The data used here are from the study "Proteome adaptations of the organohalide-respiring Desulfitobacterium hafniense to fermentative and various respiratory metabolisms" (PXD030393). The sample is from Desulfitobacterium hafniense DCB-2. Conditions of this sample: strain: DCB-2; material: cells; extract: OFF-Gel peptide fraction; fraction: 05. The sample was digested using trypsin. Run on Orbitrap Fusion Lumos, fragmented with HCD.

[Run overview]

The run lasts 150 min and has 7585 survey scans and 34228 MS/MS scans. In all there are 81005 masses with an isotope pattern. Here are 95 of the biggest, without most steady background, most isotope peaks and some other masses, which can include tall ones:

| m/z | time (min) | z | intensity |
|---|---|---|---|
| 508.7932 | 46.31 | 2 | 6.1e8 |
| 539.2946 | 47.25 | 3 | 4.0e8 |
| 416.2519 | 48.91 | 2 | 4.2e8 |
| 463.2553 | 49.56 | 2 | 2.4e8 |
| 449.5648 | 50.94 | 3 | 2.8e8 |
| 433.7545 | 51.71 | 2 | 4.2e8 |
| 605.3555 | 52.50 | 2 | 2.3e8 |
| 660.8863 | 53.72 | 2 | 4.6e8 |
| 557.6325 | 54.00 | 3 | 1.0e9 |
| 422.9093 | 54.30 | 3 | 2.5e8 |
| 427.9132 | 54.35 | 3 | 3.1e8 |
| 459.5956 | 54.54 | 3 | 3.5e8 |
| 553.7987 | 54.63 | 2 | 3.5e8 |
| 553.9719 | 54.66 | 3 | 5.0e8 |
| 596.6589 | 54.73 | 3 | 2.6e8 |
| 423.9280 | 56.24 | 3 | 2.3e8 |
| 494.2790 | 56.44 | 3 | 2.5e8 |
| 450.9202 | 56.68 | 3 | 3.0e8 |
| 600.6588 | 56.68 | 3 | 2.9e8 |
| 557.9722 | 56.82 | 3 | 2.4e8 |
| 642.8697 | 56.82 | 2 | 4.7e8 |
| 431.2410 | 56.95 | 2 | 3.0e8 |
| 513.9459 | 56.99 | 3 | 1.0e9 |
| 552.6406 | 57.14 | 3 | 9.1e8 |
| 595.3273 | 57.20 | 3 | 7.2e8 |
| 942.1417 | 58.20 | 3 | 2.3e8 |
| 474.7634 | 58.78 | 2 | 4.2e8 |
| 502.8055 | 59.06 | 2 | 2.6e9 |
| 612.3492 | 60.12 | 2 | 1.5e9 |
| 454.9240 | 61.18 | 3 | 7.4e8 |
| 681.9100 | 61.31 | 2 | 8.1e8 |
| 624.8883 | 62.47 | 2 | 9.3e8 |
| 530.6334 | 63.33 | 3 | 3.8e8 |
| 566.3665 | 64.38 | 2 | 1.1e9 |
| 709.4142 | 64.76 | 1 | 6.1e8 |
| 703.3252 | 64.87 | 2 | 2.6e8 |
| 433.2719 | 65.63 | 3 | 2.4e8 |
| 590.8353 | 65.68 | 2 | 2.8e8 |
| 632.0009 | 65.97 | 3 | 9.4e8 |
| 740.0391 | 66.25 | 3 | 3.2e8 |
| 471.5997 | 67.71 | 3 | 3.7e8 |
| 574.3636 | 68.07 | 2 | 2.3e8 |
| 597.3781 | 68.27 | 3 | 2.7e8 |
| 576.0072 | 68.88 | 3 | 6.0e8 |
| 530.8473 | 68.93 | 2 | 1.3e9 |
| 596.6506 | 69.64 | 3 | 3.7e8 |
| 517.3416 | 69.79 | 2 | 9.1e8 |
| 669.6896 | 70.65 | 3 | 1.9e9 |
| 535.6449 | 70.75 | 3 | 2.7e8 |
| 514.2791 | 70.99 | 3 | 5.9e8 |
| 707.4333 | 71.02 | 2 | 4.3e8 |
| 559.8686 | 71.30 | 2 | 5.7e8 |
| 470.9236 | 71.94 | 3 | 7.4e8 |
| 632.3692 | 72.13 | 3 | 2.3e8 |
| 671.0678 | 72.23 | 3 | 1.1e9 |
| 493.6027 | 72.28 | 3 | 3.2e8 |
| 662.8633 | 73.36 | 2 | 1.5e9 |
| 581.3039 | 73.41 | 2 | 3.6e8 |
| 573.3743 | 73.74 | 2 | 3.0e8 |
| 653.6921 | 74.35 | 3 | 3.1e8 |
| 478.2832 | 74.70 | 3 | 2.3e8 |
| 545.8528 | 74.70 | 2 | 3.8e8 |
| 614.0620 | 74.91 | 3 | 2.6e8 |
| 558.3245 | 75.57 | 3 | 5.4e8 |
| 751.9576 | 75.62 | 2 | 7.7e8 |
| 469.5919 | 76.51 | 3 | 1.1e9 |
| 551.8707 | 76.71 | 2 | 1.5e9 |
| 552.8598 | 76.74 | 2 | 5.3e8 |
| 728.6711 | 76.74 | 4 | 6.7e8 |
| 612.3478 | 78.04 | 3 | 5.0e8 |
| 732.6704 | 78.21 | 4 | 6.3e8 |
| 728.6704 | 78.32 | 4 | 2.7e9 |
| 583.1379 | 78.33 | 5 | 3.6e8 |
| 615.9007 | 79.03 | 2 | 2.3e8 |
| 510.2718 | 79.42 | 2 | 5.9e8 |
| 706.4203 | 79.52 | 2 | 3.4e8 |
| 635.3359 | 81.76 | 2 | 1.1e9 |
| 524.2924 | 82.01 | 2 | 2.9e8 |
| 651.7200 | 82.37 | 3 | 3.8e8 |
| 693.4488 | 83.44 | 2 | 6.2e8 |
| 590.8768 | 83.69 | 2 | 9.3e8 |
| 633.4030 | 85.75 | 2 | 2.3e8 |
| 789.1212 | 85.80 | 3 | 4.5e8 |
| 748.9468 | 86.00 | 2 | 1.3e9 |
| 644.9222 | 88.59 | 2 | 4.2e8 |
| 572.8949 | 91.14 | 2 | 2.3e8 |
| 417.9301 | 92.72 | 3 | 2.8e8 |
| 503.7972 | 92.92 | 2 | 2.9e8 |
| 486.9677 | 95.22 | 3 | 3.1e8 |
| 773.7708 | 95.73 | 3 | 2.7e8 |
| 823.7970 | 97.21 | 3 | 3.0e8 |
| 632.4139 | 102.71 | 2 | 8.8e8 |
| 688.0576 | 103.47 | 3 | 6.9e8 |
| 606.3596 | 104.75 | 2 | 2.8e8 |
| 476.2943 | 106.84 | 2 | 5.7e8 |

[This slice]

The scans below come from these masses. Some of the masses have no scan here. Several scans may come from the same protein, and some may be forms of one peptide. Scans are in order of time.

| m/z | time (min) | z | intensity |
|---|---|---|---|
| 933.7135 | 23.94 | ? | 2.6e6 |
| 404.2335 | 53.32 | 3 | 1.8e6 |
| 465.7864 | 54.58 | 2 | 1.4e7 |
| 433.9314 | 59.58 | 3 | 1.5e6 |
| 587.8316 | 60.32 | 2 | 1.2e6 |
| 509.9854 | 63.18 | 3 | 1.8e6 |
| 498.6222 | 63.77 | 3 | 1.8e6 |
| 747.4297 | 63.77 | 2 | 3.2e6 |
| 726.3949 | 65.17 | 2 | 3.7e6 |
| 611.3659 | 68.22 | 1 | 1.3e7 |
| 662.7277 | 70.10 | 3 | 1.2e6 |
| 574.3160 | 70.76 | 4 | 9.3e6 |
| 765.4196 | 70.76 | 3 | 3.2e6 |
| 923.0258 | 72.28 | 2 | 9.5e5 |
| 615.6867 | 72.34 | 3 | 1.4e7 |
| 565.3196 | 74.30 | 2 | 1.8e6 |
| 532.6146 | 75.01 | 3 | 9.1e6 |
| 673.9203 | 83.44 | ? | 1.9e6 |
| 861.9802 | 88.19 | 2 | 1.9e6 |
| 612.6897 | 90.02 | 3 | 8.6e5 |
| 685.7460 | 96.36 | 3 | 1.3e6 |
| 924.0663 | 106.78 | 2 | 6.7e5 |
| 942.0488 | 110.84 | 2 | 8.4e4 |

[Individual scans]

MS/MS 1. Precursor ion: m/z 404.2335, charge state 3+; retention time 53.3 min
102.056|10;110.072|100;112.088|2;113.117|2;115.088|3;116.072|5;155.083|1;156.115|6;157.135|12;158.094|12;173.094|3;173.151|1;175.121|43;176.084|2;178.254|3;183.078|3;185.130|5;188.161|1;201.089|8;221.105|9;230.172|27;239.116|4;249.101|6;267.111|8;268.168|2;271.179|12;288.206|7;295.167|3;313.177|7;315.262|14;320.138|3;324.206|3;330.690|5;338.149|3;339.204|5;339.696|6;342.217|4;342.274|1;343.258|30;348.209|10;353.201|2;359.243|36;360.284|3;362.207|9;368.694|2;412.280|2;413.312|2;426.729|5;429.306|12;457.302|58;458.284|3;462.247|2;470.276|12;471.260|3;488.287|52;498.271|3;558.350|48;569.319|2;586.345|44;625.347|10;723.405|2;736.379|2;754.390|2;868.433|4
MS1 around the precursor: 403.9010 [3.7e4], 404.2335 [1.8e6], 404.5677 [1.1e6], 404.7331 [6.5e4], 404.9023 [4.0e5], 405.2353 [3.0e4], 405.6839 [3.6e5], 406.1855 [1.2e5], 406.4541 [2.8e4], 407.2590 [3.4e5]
Candidate: [TMT6plex]-LNEHEAIR
Match probability: 0.99
Fragment ions: Imm-E = 102.056; Imm-H = 110.072; Imm-R-NH3 = 112.088; internal-AI-CO = 157.135; y1-NH3 = 158.094; internal-EA-CO = 173.094; y1 = 175.121; internal-EA-H2O = 183.078; internal-AI = 185.130; internal-EA = 201.089; cleaved tag = 230.172; internal-EH-CO = 239.116; internal-EH-H2O = 249.101; internal-EH = 267.111; y2-NH3 = 271.179; y2 = 288.206; y5++ = 313.177; a1 = 315.262; internal-HEA-H2O = 320.138; internal-HEA = 338.149; y3-NH3 = 342.217; b1 = 343.258; b4-H2O++ = 353.201; y3 = 359.243; b4++ = 362.207; y6-H2O++ = 368.694; b5++ = 426.729; a2 = 429.306; b2 = 457.302; b6++ = 462.247; y4-H2O = 470.276; y4-NH3 = 471.260; y4 = 488.287; a3 = 558.350; b3-NH3 = 569.319; b3 = 586.345; y5 = 625.347; b4 = 723.405; y6-H2O = 736.379; y6 = 754.390; y7 = 868.433

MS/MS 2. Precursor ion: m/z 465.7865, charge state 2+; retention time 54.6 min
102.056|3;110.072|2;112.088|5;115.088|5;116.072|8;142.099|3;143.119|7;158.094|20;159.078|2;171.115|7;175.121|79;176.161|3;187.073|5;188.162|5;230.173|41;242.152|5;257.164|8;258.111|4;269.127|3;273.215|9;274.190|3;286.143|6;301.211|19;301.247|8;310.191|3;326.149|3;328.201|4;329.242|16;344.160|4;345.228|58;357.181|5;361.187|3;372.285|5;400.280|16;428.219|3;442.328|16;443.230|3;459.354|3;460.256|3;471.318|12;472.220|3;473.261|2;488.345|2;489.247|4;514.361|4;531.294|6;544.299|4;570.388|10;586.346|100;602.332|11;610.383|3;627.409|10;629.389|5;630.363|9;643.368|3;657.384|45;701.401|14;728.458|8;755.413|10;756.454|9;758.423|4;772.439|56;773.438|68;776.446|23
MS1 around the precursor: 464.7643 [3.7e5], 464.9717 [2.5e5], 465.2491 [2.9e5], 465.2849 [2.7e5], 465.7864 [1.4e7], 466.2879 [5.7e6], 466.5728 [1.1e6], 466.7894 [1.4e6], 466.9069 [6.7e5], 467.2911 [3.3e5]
Candidate: [TMT6plex]-AVADAVR
Match probability: 0.98
Fragment ions: Imm-R-NH3 = 112.088; internal-VA-CO = 143.119; y1-NH3 = 158.094; internal-AD-CO = 159.078; internal-VA = 171.115; y1 = 175.121; internal-AD = 187.073; cleaved tag = 230.173; y2-NH3 = 257.164; internal-ADA = 258.111; a1 = 273.215; y2 = 274.190; internal-VAD = 286.143; b1 = 301.211; y3-NH3 = 328.201; y3 = 345.228; internal-VADA = 357.181; a2 = 372.285; b2 = 400.280; y4-NH3 = 443.230; y4 = 460.256; b3 = 471.318; y5 = 531.294; b4 = 586.346; a5 = 629.389; y6 = 630.363; b5 = 657.384; a6 = 728.458; b6 = 756.454

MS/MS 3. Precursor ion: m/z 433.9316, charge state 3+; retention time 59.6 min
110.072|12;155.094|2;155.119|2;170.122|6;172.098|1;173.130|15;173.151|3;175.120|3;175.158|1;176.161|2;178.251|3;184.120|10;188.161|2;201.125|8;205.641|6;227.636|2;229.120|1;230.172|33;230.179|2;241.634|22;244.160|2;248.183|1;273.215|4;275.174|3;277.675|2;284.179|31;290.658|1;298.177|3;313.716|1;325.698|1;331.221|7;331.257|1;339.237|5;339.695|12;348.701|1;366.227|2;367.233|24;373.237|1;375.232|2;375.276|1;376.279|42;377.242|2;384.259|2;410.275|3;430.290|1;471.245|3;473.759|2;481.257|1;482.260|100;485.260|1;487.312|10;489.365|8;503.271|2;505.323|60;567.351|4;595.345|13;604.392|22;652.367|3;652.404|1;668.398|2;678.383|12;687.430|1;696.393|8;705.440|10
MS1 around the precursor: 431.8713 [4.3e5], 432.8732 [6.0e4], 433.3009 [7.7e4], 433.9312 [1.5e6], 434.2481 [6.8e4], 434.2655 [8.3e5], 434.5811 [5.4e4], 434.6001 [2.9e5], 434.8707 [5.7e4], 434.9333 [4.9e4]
Candidate: [TMT6plex]-HDITVEK[TMT6plex]
Match probability: 0.95
Fragment ions: Imm-H = 110.072; internal-TV-CO = 173.130; b1++ = 184.120; internal-TV = 201.125; internal-DI = 229.120; cleaved tag = 230.172; b2++ = 241.634; y2-H2O++ = 244.160; b3++ = 298.177; a1 = 339.237; b4-H2O++ = 339.695; b4++ = 348.701; b1 = 367.233; y1 = 376.279; b2 = 482.260; y2-H2O = 487.312; y2 = 505.323; a3 = 567.351; b3 = 595.345; y3 = 604.392; a4 = 668.398; b4-H2O = 678.383; y4-H2O = 687.430; b4 = 696.393; y4 = 705.440

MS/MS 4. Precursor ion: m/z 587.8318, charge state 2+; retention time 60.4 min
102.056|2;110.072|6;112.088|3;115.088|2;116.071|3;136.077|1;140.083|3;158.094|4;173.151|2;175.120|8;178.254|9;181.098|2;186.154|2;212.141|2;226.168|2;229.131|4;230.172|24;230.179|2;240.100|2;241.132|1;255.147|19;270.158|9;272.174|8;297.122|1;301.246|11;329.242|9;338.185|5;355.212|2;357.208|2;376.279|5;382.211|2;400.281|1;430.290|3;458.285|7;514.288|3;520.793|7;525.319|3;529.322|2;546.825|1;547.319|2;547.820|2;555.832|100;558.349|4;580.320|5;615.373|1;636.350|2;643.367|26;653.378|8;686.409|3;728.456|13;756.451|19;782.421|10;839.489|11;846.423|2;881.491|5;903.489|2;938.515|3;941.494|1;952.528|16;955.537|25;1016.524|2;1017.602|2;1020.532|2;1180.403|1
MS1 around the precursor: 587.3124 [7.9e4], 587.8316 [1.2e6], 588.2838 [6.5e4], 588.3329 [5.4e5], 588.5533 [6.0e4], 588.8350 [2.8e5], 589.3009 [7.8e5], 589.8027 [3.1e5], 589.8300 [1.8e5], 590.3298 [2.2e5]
Candidate: [TMT6plex]-VEQGLM[Oxidation]PR
Match probability: 0.99
Fragment ions: Imm-E = 102.056; Imm-R-NH3 = 112.088; y1-NH3 = 158.094; y1 = 175.120; cleaved tag = 230.172; y2-NH3 = 255.147; y2 = 272.174; a1 = 301.246; b1 = 329.242; y3-CH4SO = 355.212; a2 = 430.290; b2 = 458.285; y4-H2O = 514.288; y5-CH4SO = 525.319; prec-CH4SO++ = 555.832; a3 = 558.349; a4 = 615.373; b4 = 643.367; y6-CH4SO = 653.378; a5 = 728.456; b5 = 756.451; y7-CH4SO = 782.421; b6-CH4SO = 839.489; y7 = 846.423; b6 = 903.489

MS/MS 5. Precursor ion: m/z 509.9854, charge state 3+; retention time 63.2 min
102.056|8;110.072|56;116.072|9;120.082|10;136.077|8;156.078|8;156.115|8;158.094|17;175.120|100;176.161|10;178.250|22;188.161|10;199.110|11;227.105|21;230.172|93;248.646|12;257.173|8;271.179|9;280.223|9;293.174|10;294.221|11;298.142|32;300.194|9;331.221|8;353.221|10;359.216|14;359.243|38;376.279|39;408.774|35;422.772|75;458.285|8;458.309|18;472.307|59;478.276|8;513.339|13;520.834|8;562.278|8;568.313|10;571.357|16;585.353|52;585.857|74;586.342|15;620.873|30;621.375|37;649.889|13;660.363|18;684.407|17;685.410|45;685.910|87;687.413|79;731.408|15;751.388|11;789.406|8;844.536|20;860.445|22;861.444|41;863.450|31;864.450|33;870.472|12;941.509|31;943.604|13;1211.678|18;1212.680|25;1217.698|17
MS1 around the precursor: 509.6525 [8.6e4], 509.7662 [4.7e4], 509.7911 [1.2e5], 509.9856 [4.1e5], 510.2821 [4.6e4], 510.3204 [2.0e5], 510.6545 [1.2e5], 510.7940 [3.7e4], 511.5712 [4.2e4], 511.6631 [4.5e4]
Candidate: [TMT6plex]-K[TMT6plex]AGEVPEAIR
Match probability: 0.99
Fragment ions: Imm-E = 102.056; y1-NH3 = 158.094; y1 = 175.120; cleaved tag = 230.172; y2-NH3 = 271.179; y5++ = 293.174; b1++ = 294.221; internal-PEA = 298.142; y3 = 359.243; b4++ = 422.772; b5++ = 472.307; b6++ = 520.834; y5-NH3 = 568.313; b7++ = 585.353; b7++ isotope = 585.857; b8++ = 620.873; b8++ isotope = 621.375; y6 = 684.407; b4 = 844.536; y8 = 870.472; y9 = 941.509; b5 = 943.604

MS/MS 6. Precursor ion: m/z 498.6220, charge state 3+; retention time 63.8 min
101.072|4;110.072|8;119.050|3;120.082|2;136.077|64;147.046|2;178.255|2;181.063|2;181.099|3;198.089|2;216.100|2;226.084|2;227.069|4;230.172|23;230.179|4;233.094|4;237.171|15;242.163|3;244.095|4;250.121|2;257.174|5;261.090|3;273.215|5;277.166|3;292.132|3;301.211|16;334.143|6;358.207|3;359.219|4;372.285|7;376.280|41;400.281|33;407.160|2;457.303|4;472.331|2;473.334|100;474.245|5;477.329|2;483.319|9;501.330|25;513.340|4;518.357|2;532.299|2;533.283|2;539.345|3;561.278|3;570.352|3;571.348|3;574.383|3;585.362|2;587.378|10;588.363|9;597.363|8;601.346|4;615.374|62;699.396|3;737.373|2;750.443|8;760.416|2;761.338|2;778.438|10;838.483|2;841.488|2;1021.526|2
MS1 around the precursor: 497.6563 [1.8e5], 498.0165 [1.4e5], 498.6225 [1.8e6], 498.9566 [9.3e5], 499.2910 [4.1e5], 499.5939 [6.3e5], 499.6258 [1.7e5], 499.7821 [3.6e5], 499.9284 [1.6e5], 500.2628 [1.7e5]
Candidate: [TMT6plex]-AVTNYQDPK[TMT6plex]
Match probability: 0.99
Fragment ions: Imm-Q = 101.072; Imm-Y = 136.077; internal-TN-H2O = 198.089; internal-TN = 216.100; cleaved tag = 230.172; y2++ = 237.171; internal-QD = 244.095; a1 = 273.215; internal-YQ = 292.132; b1 = 301.211; a2 = 372.285; y1 = 376.280; b2 = 400.281; internal-YQD = 407.160; y2 = 473.334; b3-H2O = 483.319; b3 = 501.330; y3-H2O = 570.352; a4 = 587.378; y3 = 588.363; b4-H2O = 597.363; b4 = 615.374; y4-NH3 = 699.396; a5 = 750.443; b5 = 778.438; b7 = 1021.526

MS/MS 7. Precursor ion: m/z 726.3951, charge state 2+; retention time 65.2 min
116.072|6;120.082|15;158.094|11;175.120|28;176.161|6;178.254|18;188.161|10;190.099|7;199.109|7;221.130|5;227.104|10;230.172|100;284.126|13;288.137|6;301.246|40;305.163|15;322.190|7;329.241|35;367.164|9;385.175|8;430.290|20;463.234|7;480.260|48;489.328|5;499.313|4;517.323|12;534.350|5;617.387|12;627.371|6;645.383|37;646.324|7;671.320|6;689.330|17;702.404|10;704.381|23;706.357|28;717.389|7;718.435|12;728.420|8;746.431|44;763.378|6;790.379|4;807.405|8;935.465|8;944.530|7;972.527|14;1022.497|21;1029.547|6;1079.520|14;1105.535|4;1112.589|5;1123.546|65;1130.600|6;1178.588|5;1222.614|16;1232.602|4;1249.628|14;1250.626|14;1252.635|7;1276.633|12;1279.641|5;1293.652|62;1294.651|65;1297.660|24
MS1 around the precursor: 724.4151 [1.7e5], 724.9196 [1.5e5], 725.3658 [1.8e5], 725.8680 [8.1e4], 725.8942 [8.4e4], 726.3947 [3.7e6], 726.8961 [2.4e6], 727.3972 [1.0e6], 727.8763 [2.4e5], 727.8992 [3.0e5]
Candidate: [TMT6plex]-VTSQTPEGTFR
Match probability: 0.99
Fragment ions: Imm-F = 120.082; y1-NH3 = 158.094; y1 = 175.120; internal-TP = 199.109; internal-PE = 227.104; cleaved tag = 230.172; internal-PEG = 284.126; a1 = 301.246; y2-NH3 = 305.163; y2 = 322.190; b1 = 329.241; internal-TPEG = 385.175; b2 = 430.290; y4-NH3 = 463.234; y4 = 480.260; a3 = 489.328; b3-H2O = 499.313; b3 = 517.323; a4 = 617.387; b4-H2O = 627.371; b4 = 645.383; y6-NH3 = 689.330; y6 = 706.357; prec-H2O++ = 717.389; a5 = 718.435; b5-H2O = 728.420; b5 = 746.431; y7-NH3 = 790.379; y7 = 807.405; y8 = 935.465; a7 = 944.530; b7 = 972.527; y9 = 1022.497; b8 = 1029.547; y10-H2O = 1105.535; b9-H2O = 1112.589; y10 = 1123.546; b9 = 1130.600

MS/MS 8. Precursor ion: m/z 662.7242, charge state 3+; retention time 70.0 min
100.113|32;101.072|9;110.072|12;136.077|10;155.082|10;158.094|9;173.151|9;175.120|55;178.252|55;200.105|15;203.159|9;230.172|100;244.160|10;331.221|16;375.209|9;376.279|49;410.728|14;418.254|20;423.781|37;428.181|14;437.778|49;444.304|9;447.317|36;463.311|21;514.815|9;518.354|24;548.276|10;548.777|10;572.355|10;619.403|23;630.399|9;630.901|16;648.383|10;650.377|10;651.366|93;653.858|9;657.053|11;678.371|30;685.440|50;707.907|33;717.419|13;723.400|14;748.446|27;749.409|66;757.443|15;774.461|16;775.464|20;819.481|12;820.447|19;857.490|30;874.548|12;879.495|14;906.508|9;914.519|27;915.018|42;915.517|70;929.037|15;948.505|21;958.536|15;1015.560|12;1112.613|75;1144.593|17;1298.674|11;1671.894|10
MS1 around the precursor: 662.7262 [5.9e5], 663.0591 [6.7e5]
Candidate: [TMT6plex]-TK[TMT6plex]GEPGTGDIVQAVR
Match probability: 0.99
Fragment ions: Imm-Q = 101.072; y1-NH3 = 158.094; y1 = 175.120; cleaved tag = 230.172; b1 = 331.221; internal-PGTGD = 428.181; b4++ = 437.778; b6++ = 514.815; y5 = 572.355; b9++ = 651.366; prec-NH3+++ = 657.053; y6 = 685.440; b10++ = 707.907; b11++ = 757.443; y8 = 857.490; b4 = 874.548; y9 = 958.536; y10 = 1015.560; y11 = 1112.613; y13 = 1298.674
Probable second peptide in the scan: [TMT6plex]-STPYAAQM[Oxidation]AAETAAK[TMT6plex], charge 3, m/z 662.36; its peaks: y1 = 376.279; b2 = 418.254; y2 = 447.317; y3 = 518.354; y4 = 619.403; b4 = 678.371; y5 = 748.446; b5 = 749.409; y6 = 819.481; b6 = 820.447; b7 = 948.505

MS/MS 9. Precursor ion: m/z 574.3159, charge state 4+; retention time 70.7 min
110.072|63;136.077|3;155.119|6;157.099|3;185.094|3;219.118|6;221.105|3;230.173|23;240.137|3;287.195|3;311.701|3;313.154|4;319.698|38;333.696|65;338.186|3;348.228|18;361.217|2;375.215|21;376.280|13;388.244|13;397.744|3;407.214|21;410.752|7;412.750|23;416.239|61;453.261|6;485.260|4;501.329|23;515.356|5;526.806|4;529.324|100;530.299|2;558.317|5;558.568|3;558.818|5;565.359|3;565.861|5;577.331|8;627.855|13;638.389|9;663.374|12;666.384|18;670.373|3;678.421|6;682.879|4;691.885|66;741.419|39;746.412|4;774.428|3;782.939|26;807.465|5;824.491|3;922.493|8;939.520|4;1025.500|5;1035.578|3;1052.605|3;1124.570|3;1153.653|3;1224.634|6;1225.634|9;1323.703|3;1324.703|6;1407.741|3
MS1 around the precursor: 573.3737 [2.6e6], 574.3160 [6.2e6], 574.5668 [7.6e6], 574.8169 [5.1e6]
Candidate: [TMT6plex]-GELHM[Oxidation]VGATTLDEYRK[TMT6plex]
Match probability: 0.99
Fragment ions: Imm-H = 110.072; Imm-Y = 136.077; internal-VG = 157.099; cleaved tag = 230.173; b1 = 287.195; b4++ = 333.696; y3++ = 348.228; y1 = 376.280; a2 = 388.244; b5++ = 407.214; y4++ = 412.750; b2 = 416.239; b7++ = 485.260; a3 = 501.329; y2-NH3 = 515.356; y6++ = 526.806; b3 = 529.324; prec-CH4SO++++ = 558.317; prec-CH4SO++++ isotope = 558.568; prec-CH4SO++++ 2nd isotope = 558.818; y7++ = 577.331; y8++ = 627.855; a4 = 638.389; y9++ = 663.374; b4 = 666.384; y3-NH3 = 678.421; y10-H2O++ = 682.879; y10++ = 691.885; y11++ = 741.419; y4-NH3 = 807.465; y4 = 824.491; y5-NH3 = 922.493; y5 = 939.520; y6-NH3 = 1035.578; y6 = 1052.605; y7 = 1153.653; b10-H2O = 1224.634; b10-H2O isotope = 1225.634

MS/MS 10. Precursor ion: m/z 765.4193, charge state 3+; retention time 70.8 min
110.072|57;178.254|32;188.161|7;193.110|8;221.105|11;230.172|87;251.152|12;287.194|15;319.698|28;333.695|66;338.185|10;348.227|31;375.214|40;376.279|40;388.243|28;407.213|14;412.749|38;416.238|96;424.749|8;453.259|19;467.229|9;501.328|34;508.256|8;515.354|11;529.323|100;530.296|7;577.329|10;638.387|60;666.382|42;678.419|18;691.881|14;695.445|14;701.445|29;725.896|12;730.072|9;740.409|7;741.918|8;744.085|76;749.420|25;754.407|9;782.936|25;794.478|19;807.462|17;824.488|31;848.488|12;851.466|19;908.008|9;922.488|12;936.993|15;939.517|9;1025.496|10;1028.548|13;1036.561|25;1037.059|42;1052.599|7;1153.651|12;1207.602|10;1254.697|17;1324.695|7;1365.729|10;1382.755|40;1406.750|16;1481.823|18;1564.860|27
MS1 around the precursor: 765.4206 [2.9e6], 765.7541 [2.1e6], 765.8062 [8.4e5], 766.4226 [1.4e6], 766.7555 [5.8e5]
Same neutral mass as scan 9, in a different charge state and at about the same time. Recurring here: that scan's y3++, y4, y4++, y5, y6, y7, y7++ and y10++.
Candidate: [TMT6plex]-GELHM[Oxidation]VGATTLDEYRK[TMT6plex]
Match probability: 0.99
Fragment ions: Imm-H = 110.072; cleaved tag = 230.172; internal-LH = 251.152; b1 = 287.194; b4++ = 333.695; y3++ = 348.227; y1 = 376.279; a2 = 388.243; b5++ = 407.213; y4++ = 412.749; b2 = 416.238; a3 = 501.328; y2-NH3 = 515.354; b3 = 529.323; y7++ = 577.329; a4 = 638.387; b4 = 666.382; y3-NH3 = 678.419; y10++ = 691.881; y3 = 695.445; prec-CH4SO+++ = 744.085; b5-CH4SO = 749.420; y4-NH3 = 807.462; y4 = 824.488; b6-CH4SO = 848.488; y5-NH3 = 922.488; y5 = 939.517; y6 = 1052.599; y7 = 1153.651; y8 = 1254.697; y10-NH3 = 1365.729; y10 = 1382.755; b12-CH4SO = 1406.750; y11 = 1481.823; y12-CH4SO = 1564.860

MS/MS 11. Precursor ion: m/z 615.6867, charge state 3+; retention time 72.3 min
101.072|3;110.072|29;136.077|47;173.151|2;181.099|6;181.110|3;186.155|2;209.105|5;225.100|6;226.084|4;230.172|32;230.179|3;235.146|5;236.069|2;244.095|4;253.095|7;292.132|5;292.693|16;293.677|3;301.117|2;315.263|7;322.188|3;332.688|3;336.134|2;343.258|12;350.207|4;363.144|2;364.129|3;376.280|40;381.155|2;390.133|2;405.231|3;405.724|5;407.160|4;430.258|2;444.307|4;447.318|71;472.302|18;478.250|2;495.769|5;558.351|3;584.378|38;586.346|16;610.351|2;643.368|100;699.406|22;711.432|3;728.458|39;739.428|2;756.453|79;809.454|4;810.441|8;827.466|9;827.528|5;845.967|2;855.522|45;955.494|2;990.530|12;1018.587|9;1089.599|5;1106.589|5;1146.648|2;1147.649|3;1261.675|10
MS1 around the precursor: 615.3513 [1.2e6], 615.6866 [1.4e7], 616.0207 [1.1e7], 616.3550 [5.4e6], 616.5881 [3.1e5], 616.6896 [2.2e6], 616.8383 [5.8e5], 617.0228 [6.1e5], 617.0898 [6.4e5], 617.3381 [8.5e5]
Candidate: [TMT6plex]-LENGIVYQDHAK[TMT6plex]
Match probability: 0.99
Fragment ions: Imm-Q = 101.072; Imm-H = 110.072; Imm-Y = 136.077; internal-HA-CO = 181.110; internal-HA = 209.105; internal-DH-CO = 225.100; internal-EN-H2O = 226.084; cleaved tag = 230.172; internal-EN = 244.095; internal-DH = 253.095; internal-YQ = 292.132; y3++ = 292.693; internal-ENG = 301.117; a1 = 315.263; b1 = 343.258; y4++ = 350.207; y1 = 376.280; internal-QDH = 381.155; y5-H2O++ = 405.231; y5-NH3++ = 405.724; internal-YQD = 407.160; a2 = 444.307; y2 = 447.318; b2 = 472.302; y6++ = 495.769; a3 = 558.351; y3 = 584.378; b3 = 586.346; b4 = 643.368; y4 = 699.406; a5 = 728.458; b5-NH3 = 739.428; b5 = 756.453; y5-H2O = 809.454; y5-NH3 = 810.441; y5 = 827.466; a6 = 827.528; b6 = 855.522; y6 = 990.530; b7 = 1018.587; y7 = 1089.599; b8 = 1146.648; b8 isotope = 1147.649; b9 = 1261.675

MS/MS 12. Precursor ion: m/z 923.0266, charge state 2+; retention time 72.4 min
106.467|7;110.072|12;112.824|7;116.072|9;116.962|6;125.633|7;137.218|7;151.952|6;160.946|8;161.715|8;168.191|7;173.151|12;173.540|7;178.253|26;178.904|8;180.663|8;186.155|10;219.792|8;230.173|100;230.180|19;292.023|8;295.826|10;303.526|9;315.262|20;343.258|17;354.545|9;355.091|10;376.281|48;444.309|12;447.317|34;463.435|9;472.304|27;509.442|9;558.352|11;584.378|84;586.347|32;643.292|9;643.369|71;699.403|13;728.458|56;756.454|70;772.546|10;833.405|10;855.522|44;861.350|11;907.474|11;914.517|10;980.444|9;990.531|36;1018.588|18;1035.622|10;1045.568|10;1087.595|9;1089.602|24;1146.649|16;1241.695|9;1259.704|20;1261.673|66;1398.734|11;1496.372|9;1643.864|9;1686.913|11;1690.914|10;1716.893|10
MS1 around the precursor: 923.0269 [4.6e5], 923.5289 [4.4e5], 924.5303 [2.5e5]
Same neutral mass as scan 11, in a different charge state and at about the same time. Shared peaks include scan 11's b8, b9, y1, y2, y3, y4, y6 and y7.
Candidate: [TMT6plex]-LENGIVYQDHAK[TMT6plex]
Match probability: 0.99
Fragment ions: Imm-H = 110.072; cleaved tag = 230.173; a1 = 315.262; b1 = 343.258; y1 = 376.281; a2 = 444.309; y2 = 447.317; b2 = 472.304; a3 = 558.352; y3 = 584.378; b3 = 586.347; b4 = 643.369; y4 = 699.403; a5 = 728.458; b5 = 756.454; b6 = 855.522; prec-NH3++ = 914.517; y6 = 990.531; b7 = 1018.588; y7 = 1089.602; b8 = 1146.649; y9-H2O = 1241.695; y9 = 1259.704; b9 = 1261.673; b10 = 1398.734

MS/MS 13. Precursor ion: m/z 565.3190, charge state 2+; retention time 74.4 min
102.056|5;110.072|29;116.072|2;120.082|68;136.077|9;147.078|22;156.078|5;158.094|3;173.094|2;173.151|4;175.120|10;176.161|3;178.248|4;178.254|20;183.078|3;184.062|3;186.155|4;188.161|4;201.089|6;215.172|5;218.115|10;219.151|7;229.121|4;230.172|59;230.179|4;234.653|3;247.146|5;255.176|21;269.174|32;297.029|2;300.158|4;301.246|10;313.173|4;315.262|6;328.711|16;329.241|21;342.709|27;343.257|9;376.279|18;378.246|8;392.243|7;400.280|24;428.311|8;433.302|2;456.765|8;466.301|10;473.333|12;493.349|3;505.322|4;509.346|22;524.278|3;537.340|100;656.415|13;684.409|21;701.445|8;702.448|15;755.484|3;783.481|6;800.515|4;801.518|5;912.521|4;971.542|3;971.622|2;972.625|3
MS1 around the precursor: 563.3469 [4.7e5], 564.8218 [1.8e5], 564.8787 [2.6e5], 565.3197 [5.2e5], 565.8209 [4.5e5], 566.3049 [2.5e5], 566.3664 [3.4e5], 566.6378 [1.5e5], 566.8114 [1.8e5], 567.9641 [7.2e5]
Candidate: [TMT6plex]-IGHFVEAQ
Match probability: 0.99
Fragment ions: Imm-E = 102.056; Imm-H = 110.072; Imm-F = 120.082; y1 = 147.078; y2-NH3 = 201.089; y2 = 218.115; internal-FV-CO = 219.151; internal-VE = 229.121; cleaved tag = 230.172; internal-FV = 247.146; internal-VEA = 300.158; a1 = 315.262; b4++ = 342.709; b1 = 343.257; b5++ = 392.243; b2 = 400.280; b6++ = 456.765; a3 = 509.346; b3 = 537.340; a4 = 656.415; b4 = 684.409; a5 = 755.484; b5 = 783.481; b6 = 912.521

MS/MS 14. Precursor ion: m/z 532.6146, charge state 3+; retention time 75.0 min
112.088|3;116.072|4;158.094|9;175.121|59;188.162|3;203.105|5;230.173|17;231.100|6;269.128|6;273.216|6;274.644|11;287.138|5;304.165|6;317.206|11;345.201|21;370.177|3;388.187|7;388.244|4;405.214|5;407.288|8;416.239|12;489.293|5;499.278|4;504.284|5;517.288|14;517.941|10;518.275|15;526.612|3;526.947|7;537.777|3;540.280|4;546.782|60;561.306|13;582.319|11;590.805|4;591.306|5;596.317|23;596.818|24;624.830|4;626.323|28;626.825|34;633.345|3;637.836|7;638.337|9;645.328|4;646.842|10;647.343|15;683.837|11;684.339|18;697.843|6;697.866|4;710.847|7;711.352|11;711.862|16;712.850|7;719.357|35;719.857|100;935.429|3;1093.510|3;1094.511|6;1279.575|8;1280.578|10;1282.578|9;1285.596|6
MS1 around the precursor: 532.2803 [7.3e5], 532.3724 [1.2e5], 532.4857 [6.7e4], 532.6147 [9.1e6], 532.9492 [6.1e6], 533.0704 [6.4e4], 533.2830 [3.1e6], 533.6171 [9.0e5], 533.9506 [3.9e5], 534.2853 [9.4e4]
Candidate: unassigned

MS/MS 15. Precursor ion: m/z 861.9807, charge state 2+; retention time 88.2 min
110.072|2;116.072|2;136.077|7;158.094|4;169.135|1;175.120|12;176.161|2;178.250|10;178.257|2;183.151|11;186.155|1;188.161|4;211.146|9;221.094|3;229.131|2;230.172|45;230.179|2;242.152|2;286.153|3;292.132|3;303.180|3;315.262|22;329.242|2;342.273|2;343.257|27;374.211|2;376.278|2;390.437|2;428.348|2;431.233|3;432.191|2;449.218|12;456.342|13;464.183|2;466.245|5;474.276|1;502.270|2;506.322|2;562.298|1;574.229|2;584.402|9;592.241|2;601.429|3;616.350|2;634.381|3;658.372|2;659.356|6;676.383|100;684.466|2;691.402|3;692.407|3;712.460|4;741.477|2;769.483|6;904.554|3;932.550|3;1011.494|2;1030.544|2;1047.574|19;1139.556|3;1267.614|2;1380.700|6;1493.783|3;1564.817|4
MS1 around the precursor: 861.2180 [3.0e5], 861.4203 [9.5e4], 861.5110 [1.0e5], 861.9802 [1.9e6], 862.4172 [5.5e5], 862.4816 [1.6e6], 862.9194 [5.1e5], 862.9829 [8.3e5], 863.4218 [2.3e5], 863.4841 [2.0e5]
Candidate: [TMT6plex]-IIQQGYDPIYGAR
Match probability: 0.99
Fragment ions: Imm-Y = 136.077; y1-NH3 = 158.094; y1 = 175.120; internal-PI-CO = 183.151; internal-PI = 211.146; internal-GY = 221.094; y2-NH3 = 229.131; cleaved tag = 230.172; internal-IQ = 242.152; y3-NH3 = 286.153; internal-YGA = 292.132; y3 = 303.180; a1 = 315.262; b1 = 343.257; internal-PIY = 374.211; a2 = 428.348; internal-PIYG = 431.233; y4-NH3 = 449.218; b2 = 456.342; internal-QGYD = 464.183; y4 = 466.245; internal-PIYGA = 502.270; y5-NH3 = 562.298; b3 = 584.402; y6-NH3 = 659.356; y6 = 676.383; a4 = 684.466; b4 = 712.460; b5 = 769.483; a6 = 904.554; b6 = 932.550; y9 = 1011.494; b7-NH3 = 1030.544; b7 = 1047.574; y10 = 1139.556; y11 = 1267.614; y12 = 1380.700

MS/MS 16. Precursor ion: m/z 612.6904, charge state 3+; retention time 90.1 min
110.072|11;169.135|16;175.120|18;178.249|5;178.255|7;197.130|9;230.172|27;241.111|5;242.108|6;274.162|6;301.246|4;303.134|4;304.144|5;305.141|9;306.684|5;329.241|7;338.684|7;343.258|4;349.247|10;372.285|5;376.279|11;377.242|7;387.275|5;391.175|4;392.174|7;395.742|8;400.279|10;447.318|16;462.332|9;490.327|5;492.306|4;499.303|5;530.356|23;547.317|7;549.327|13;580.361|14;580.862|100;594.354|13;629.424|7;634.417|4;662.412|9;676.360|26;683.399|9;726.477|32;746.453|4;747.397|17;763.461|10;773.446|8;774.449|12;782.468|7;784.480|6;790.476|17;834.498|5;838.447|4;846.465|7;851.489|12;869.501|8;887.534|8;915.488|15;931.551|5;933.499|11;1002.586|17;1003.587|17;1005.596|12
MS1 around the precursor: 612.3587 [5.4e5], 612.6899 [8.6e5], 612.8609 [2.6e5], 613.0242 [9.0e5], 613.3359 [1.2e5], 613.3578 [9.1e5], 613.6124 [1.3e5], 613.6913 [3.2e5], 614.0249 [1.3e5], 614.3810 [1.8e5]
Candidate: [TMT6plex]-GIM[Oxidation]EAVSIPVM[Oxidation]AK[TMT6plex]
Match probability: 0.99
Fragment ions: cleaved tag = 230.172; a2 = 372.285; y1 = 376.279; y5++ = 395.742; b2 = 400.279; y2 = 447.318; y3-CH4SO = 530.356; b3 = 547.317; y3 = 594.354; y4-CH4SO = 629.424; b4 = 676.360; b5-CH4SO = 683.399; y5-CH4SO = 726.477; b5 = 747.397; y5-NH3 = 773.446; b6-CH4SO = 782.468; y5 = 790.476; b6 = 846.465; b7-CH4SO = 869.501; b7-H2O = 915.488; b7 = 933.499

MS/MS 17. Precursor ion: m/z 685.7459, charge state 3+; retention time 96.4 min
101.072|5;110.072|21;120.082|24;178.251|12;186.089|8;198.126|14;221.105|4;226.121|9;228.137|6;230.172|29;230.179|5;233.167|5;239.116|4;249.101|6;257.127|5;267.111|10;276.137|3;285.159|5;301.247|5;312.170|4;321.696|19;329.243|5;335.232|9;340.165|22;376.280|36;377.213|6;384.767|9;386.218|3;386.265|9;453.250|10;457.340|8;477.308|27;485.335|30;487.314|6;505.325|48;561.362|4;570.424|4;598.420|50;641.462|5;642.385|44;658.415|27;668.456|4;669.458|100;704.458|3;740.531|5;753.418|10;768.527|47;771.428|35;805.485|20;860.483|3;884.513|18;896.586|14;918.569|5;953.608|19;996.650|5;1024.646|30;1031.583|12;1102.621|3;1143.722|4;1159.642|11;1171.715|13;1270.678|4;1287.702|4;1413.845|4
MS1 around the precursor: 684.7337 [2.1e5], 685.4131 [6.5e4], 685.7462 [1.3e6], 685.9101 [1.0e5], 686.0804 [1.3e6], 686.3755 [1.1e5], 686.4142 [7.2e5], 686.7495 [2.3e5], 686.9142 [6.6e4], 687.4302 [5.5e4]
Candidate: [TMT6plex]-VGVLAVQGAFIEHEK[TMT6plex]
Match probability: 0.99
Fragment ions: Imm-Q = 101.072; Imm-H = 110.072; Imm-F = 120.082; internal-QG = 186.089; internal-VQ = 228.137; cleaved tag = 230.172; internal-EH-CO = 239.116; internal-EH-H2O = 249.101; internal-QGA = 257.127; internal-EH = 267.111; internal-GAF = 276.137; internal-VQG = 285.159; a1 = 301.247; y3++ = 321.696; b1 = 329.243; y1 = 376.280; y4-H2O++ = 377.213; y4++ = 386.218; b2 = 386.265; a3 = 457.340; b3 = 485.335; y2-H2O = 487.314; y2 = 505.325; a4 = 570.424; b4 = 598.420; a5 = 641.462; y3 = 642.385; b5 = 669.458; a6 = 740.531; y4-H2O = 753.418; b6 = 768.527; y4 = 771.428; y5 = 884.513; b7 = 896.586; b8 = 953.608; a9 = 996.650; b9 = 1024.646; y6 = 1031.583; y7 = 1102.621; a10 = 1143.722; y8 = 1159.642; b10 = 1171.715; y9-NH3 = 1270.678; y9 = 1287.702; b12 = 1413.845

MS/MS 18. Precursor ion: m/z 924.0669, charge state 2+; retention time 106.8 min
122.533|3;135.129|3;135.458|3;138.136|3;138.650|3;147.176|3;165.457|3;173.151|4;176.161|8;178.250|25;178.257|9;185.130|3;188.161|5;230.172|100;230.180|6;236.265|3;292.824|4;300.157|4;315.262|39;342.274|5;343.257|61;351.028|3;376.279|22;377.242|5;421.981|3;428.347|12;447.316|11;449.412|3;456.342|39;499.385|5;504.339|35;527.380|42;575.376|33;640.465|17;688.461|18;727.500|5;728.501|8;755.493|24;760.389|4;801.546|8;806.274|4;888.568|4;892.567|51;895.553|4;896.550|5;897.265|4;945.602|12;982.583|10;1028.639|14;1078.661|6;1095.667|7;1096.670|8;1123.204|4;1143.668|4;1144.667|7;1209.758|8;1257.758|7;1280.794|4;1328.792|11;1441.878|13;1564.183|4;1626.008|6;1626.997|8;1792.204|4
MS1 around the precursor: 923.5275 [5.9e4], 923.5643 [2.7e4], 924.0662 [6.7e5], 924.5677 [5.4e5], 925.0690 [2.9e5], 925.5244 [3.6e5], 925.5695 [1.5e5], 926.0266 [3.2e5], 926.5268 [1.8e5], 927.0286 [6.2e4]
Candidate: [TMT6plex]-IIALDM[Oxidation]GSLIAGAK[TMT6plex]
Match probability: 0.99
Fragment ions: internal-IA = 185.130; cleaved tag = 230.172; internal-ALD = 300.157; a1 = 315.262; b1 = 343.257; y1 = 376.279; a2 = 428.347; y2 = 447.316; b2 = 456.342; a3 = 499.385; y3 = 504.339; b3 = 527.380; y4 = 575.376; b4 = 640.465; y5 = 688.461; a5 = 727.500; b5 = 755.493; y6 = 801.546; b7-CH4SO = 895.553; y8 = 945.602; b8-CH4SO = 982.583; y9-CH4SO = 1028.639; b9-CH4SO = 1095.667; b9-CH4SO isotope = 1096.670; y10-CH4SO = 1143.668

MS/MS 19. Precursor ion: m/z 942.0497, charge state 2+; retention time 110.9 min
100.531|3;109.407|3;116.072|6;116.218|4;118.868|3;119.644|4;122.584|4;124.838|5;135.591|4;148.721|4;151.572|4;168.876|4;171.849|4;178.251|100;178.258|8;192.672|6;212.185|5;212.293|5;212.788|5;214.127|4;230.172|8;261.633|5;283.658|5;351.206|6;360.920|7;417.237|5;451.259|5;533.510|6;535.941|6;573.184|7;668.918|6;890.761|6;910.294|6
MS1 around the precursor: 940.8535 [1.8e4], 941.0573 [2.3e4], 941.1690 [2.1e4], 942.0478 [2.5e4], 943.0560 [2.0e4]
Candidate: no reliable match

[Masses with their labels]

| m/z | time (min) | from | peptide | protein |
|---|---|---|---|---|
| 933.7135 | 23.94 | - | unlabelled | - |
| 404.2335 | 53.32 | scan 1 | [TMT6plex]-LNEHEAIR | Uncharacterized protein (B8FY89) |
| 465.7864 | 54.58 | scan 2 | [TMT6plex]-AVADAVR | clpB |
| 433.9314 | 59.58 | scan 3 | [TMT6plex]-HDITVEK[TMT6plex] | Uncharacterized protein (B8FY89) |
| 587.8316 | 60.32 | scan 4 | [TMT6plex]-VEQGLM[Oxidation]PR | 4Fe-4S ferredoxin iron-sulfur binding domain protein (B8FQ27) |
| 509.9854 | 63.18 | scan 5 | [TMT6plex]-K[TMT6plex]AGEVPEAIR | rpsE |
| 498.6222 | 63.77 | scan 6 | [TMT6plex]-AVTNYQDPK[TMT6plex] | pdxS |
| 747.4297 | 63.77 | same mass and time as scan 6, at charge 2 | [TMT6plex]-AVTNYQDPK[TMT6plex] | pdxS |
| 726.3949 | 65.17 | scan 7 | [TMT6plex]-VTSQTPEGTFR | clpB |
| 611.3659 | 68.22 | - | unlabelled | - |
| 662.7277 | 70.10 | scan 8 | [TMT6plex]-TK[TMT6plex]GEPGTGDIVQAVR | pdxS |
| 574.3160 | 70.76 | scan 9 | [TMT6plex]-GELHM[Oxidation]VGATTLDEYRK[TMT6plex] | clpB |
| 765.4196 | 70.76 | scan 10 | [TMT6plex]-GELHM[Oxidation]VGATTLDEYRK[TMT6plex] | clpB |
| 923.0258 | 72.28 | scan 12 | [TMT6plex]-LENGIVYQDHAK[TMT6plex] | 4Fe-4S ferredoxin iron-sulfur binding domain protein (B8FQ27) |
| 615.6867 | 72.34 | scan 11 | [TMT6plex]-LENGIVYQDHAK[TMT6plex] | 4Fe-4S ferredoxin iron-sulfur binding domain protein (B8FQ27) |
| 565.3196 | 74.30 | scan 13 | [TMT6plex]-IGHFVEAQ | pdxS |
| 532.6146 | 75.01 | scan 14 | unlabelled | - |
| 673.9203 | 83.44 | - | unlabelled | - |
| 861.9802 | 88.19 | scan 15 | [TMT6plex]-IIQQGYDPIYGAR | clpB |
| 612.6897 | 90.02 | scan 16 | [TMT6plex]-GIM[Oxidation]EAVSIPVM[Oxidation]AK[TMT6plex] | pdxS |
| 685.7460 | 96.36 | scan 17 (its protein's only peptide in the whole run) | [TMT6plex]-VGVLAVQGAFIEHEK[TMT6plex] | pdxT (rests on one peptide) |
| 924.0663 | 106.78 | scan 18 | [TMT6plex]-IIALDM[Oxidation]GSLIAGAK[TMT6plex] | clpB |
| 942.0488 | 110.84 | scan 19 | unlabelled | - |

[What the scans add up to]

- Scans 1 and 3: 2 peptides of Uncharacterized protein (Dhaf_0913, B8FY89). These scans cover residues 255-261 and 450-457 of its 462 residues.
- Scans 2, 7, 9, 10, 15 and 18: 5 peptides of Chaperone protein ClpB (clpB, B8FXB9). These scans cover residues 152-162, 240-253, 308-323, 582-588 and 807-819 of its 864 residues.
- Scans 4, 11 and 12: 2 peptides of 4Fe-4S ferredoxin iron-sulfur binding domain protein (Dhaf_3470, B8FQ27). These scans cover residues 77-88 and 123-130 of its 182 residues.
- Scans 6, 8, 13 and 16: 4 peptides of Pyridoxal 5'-phosphate synthase subunit PdxS (pdxS, B8FZR3). These scans cover residues 68-80, 83-90, 147-161 and 253-261 of its 291 residues.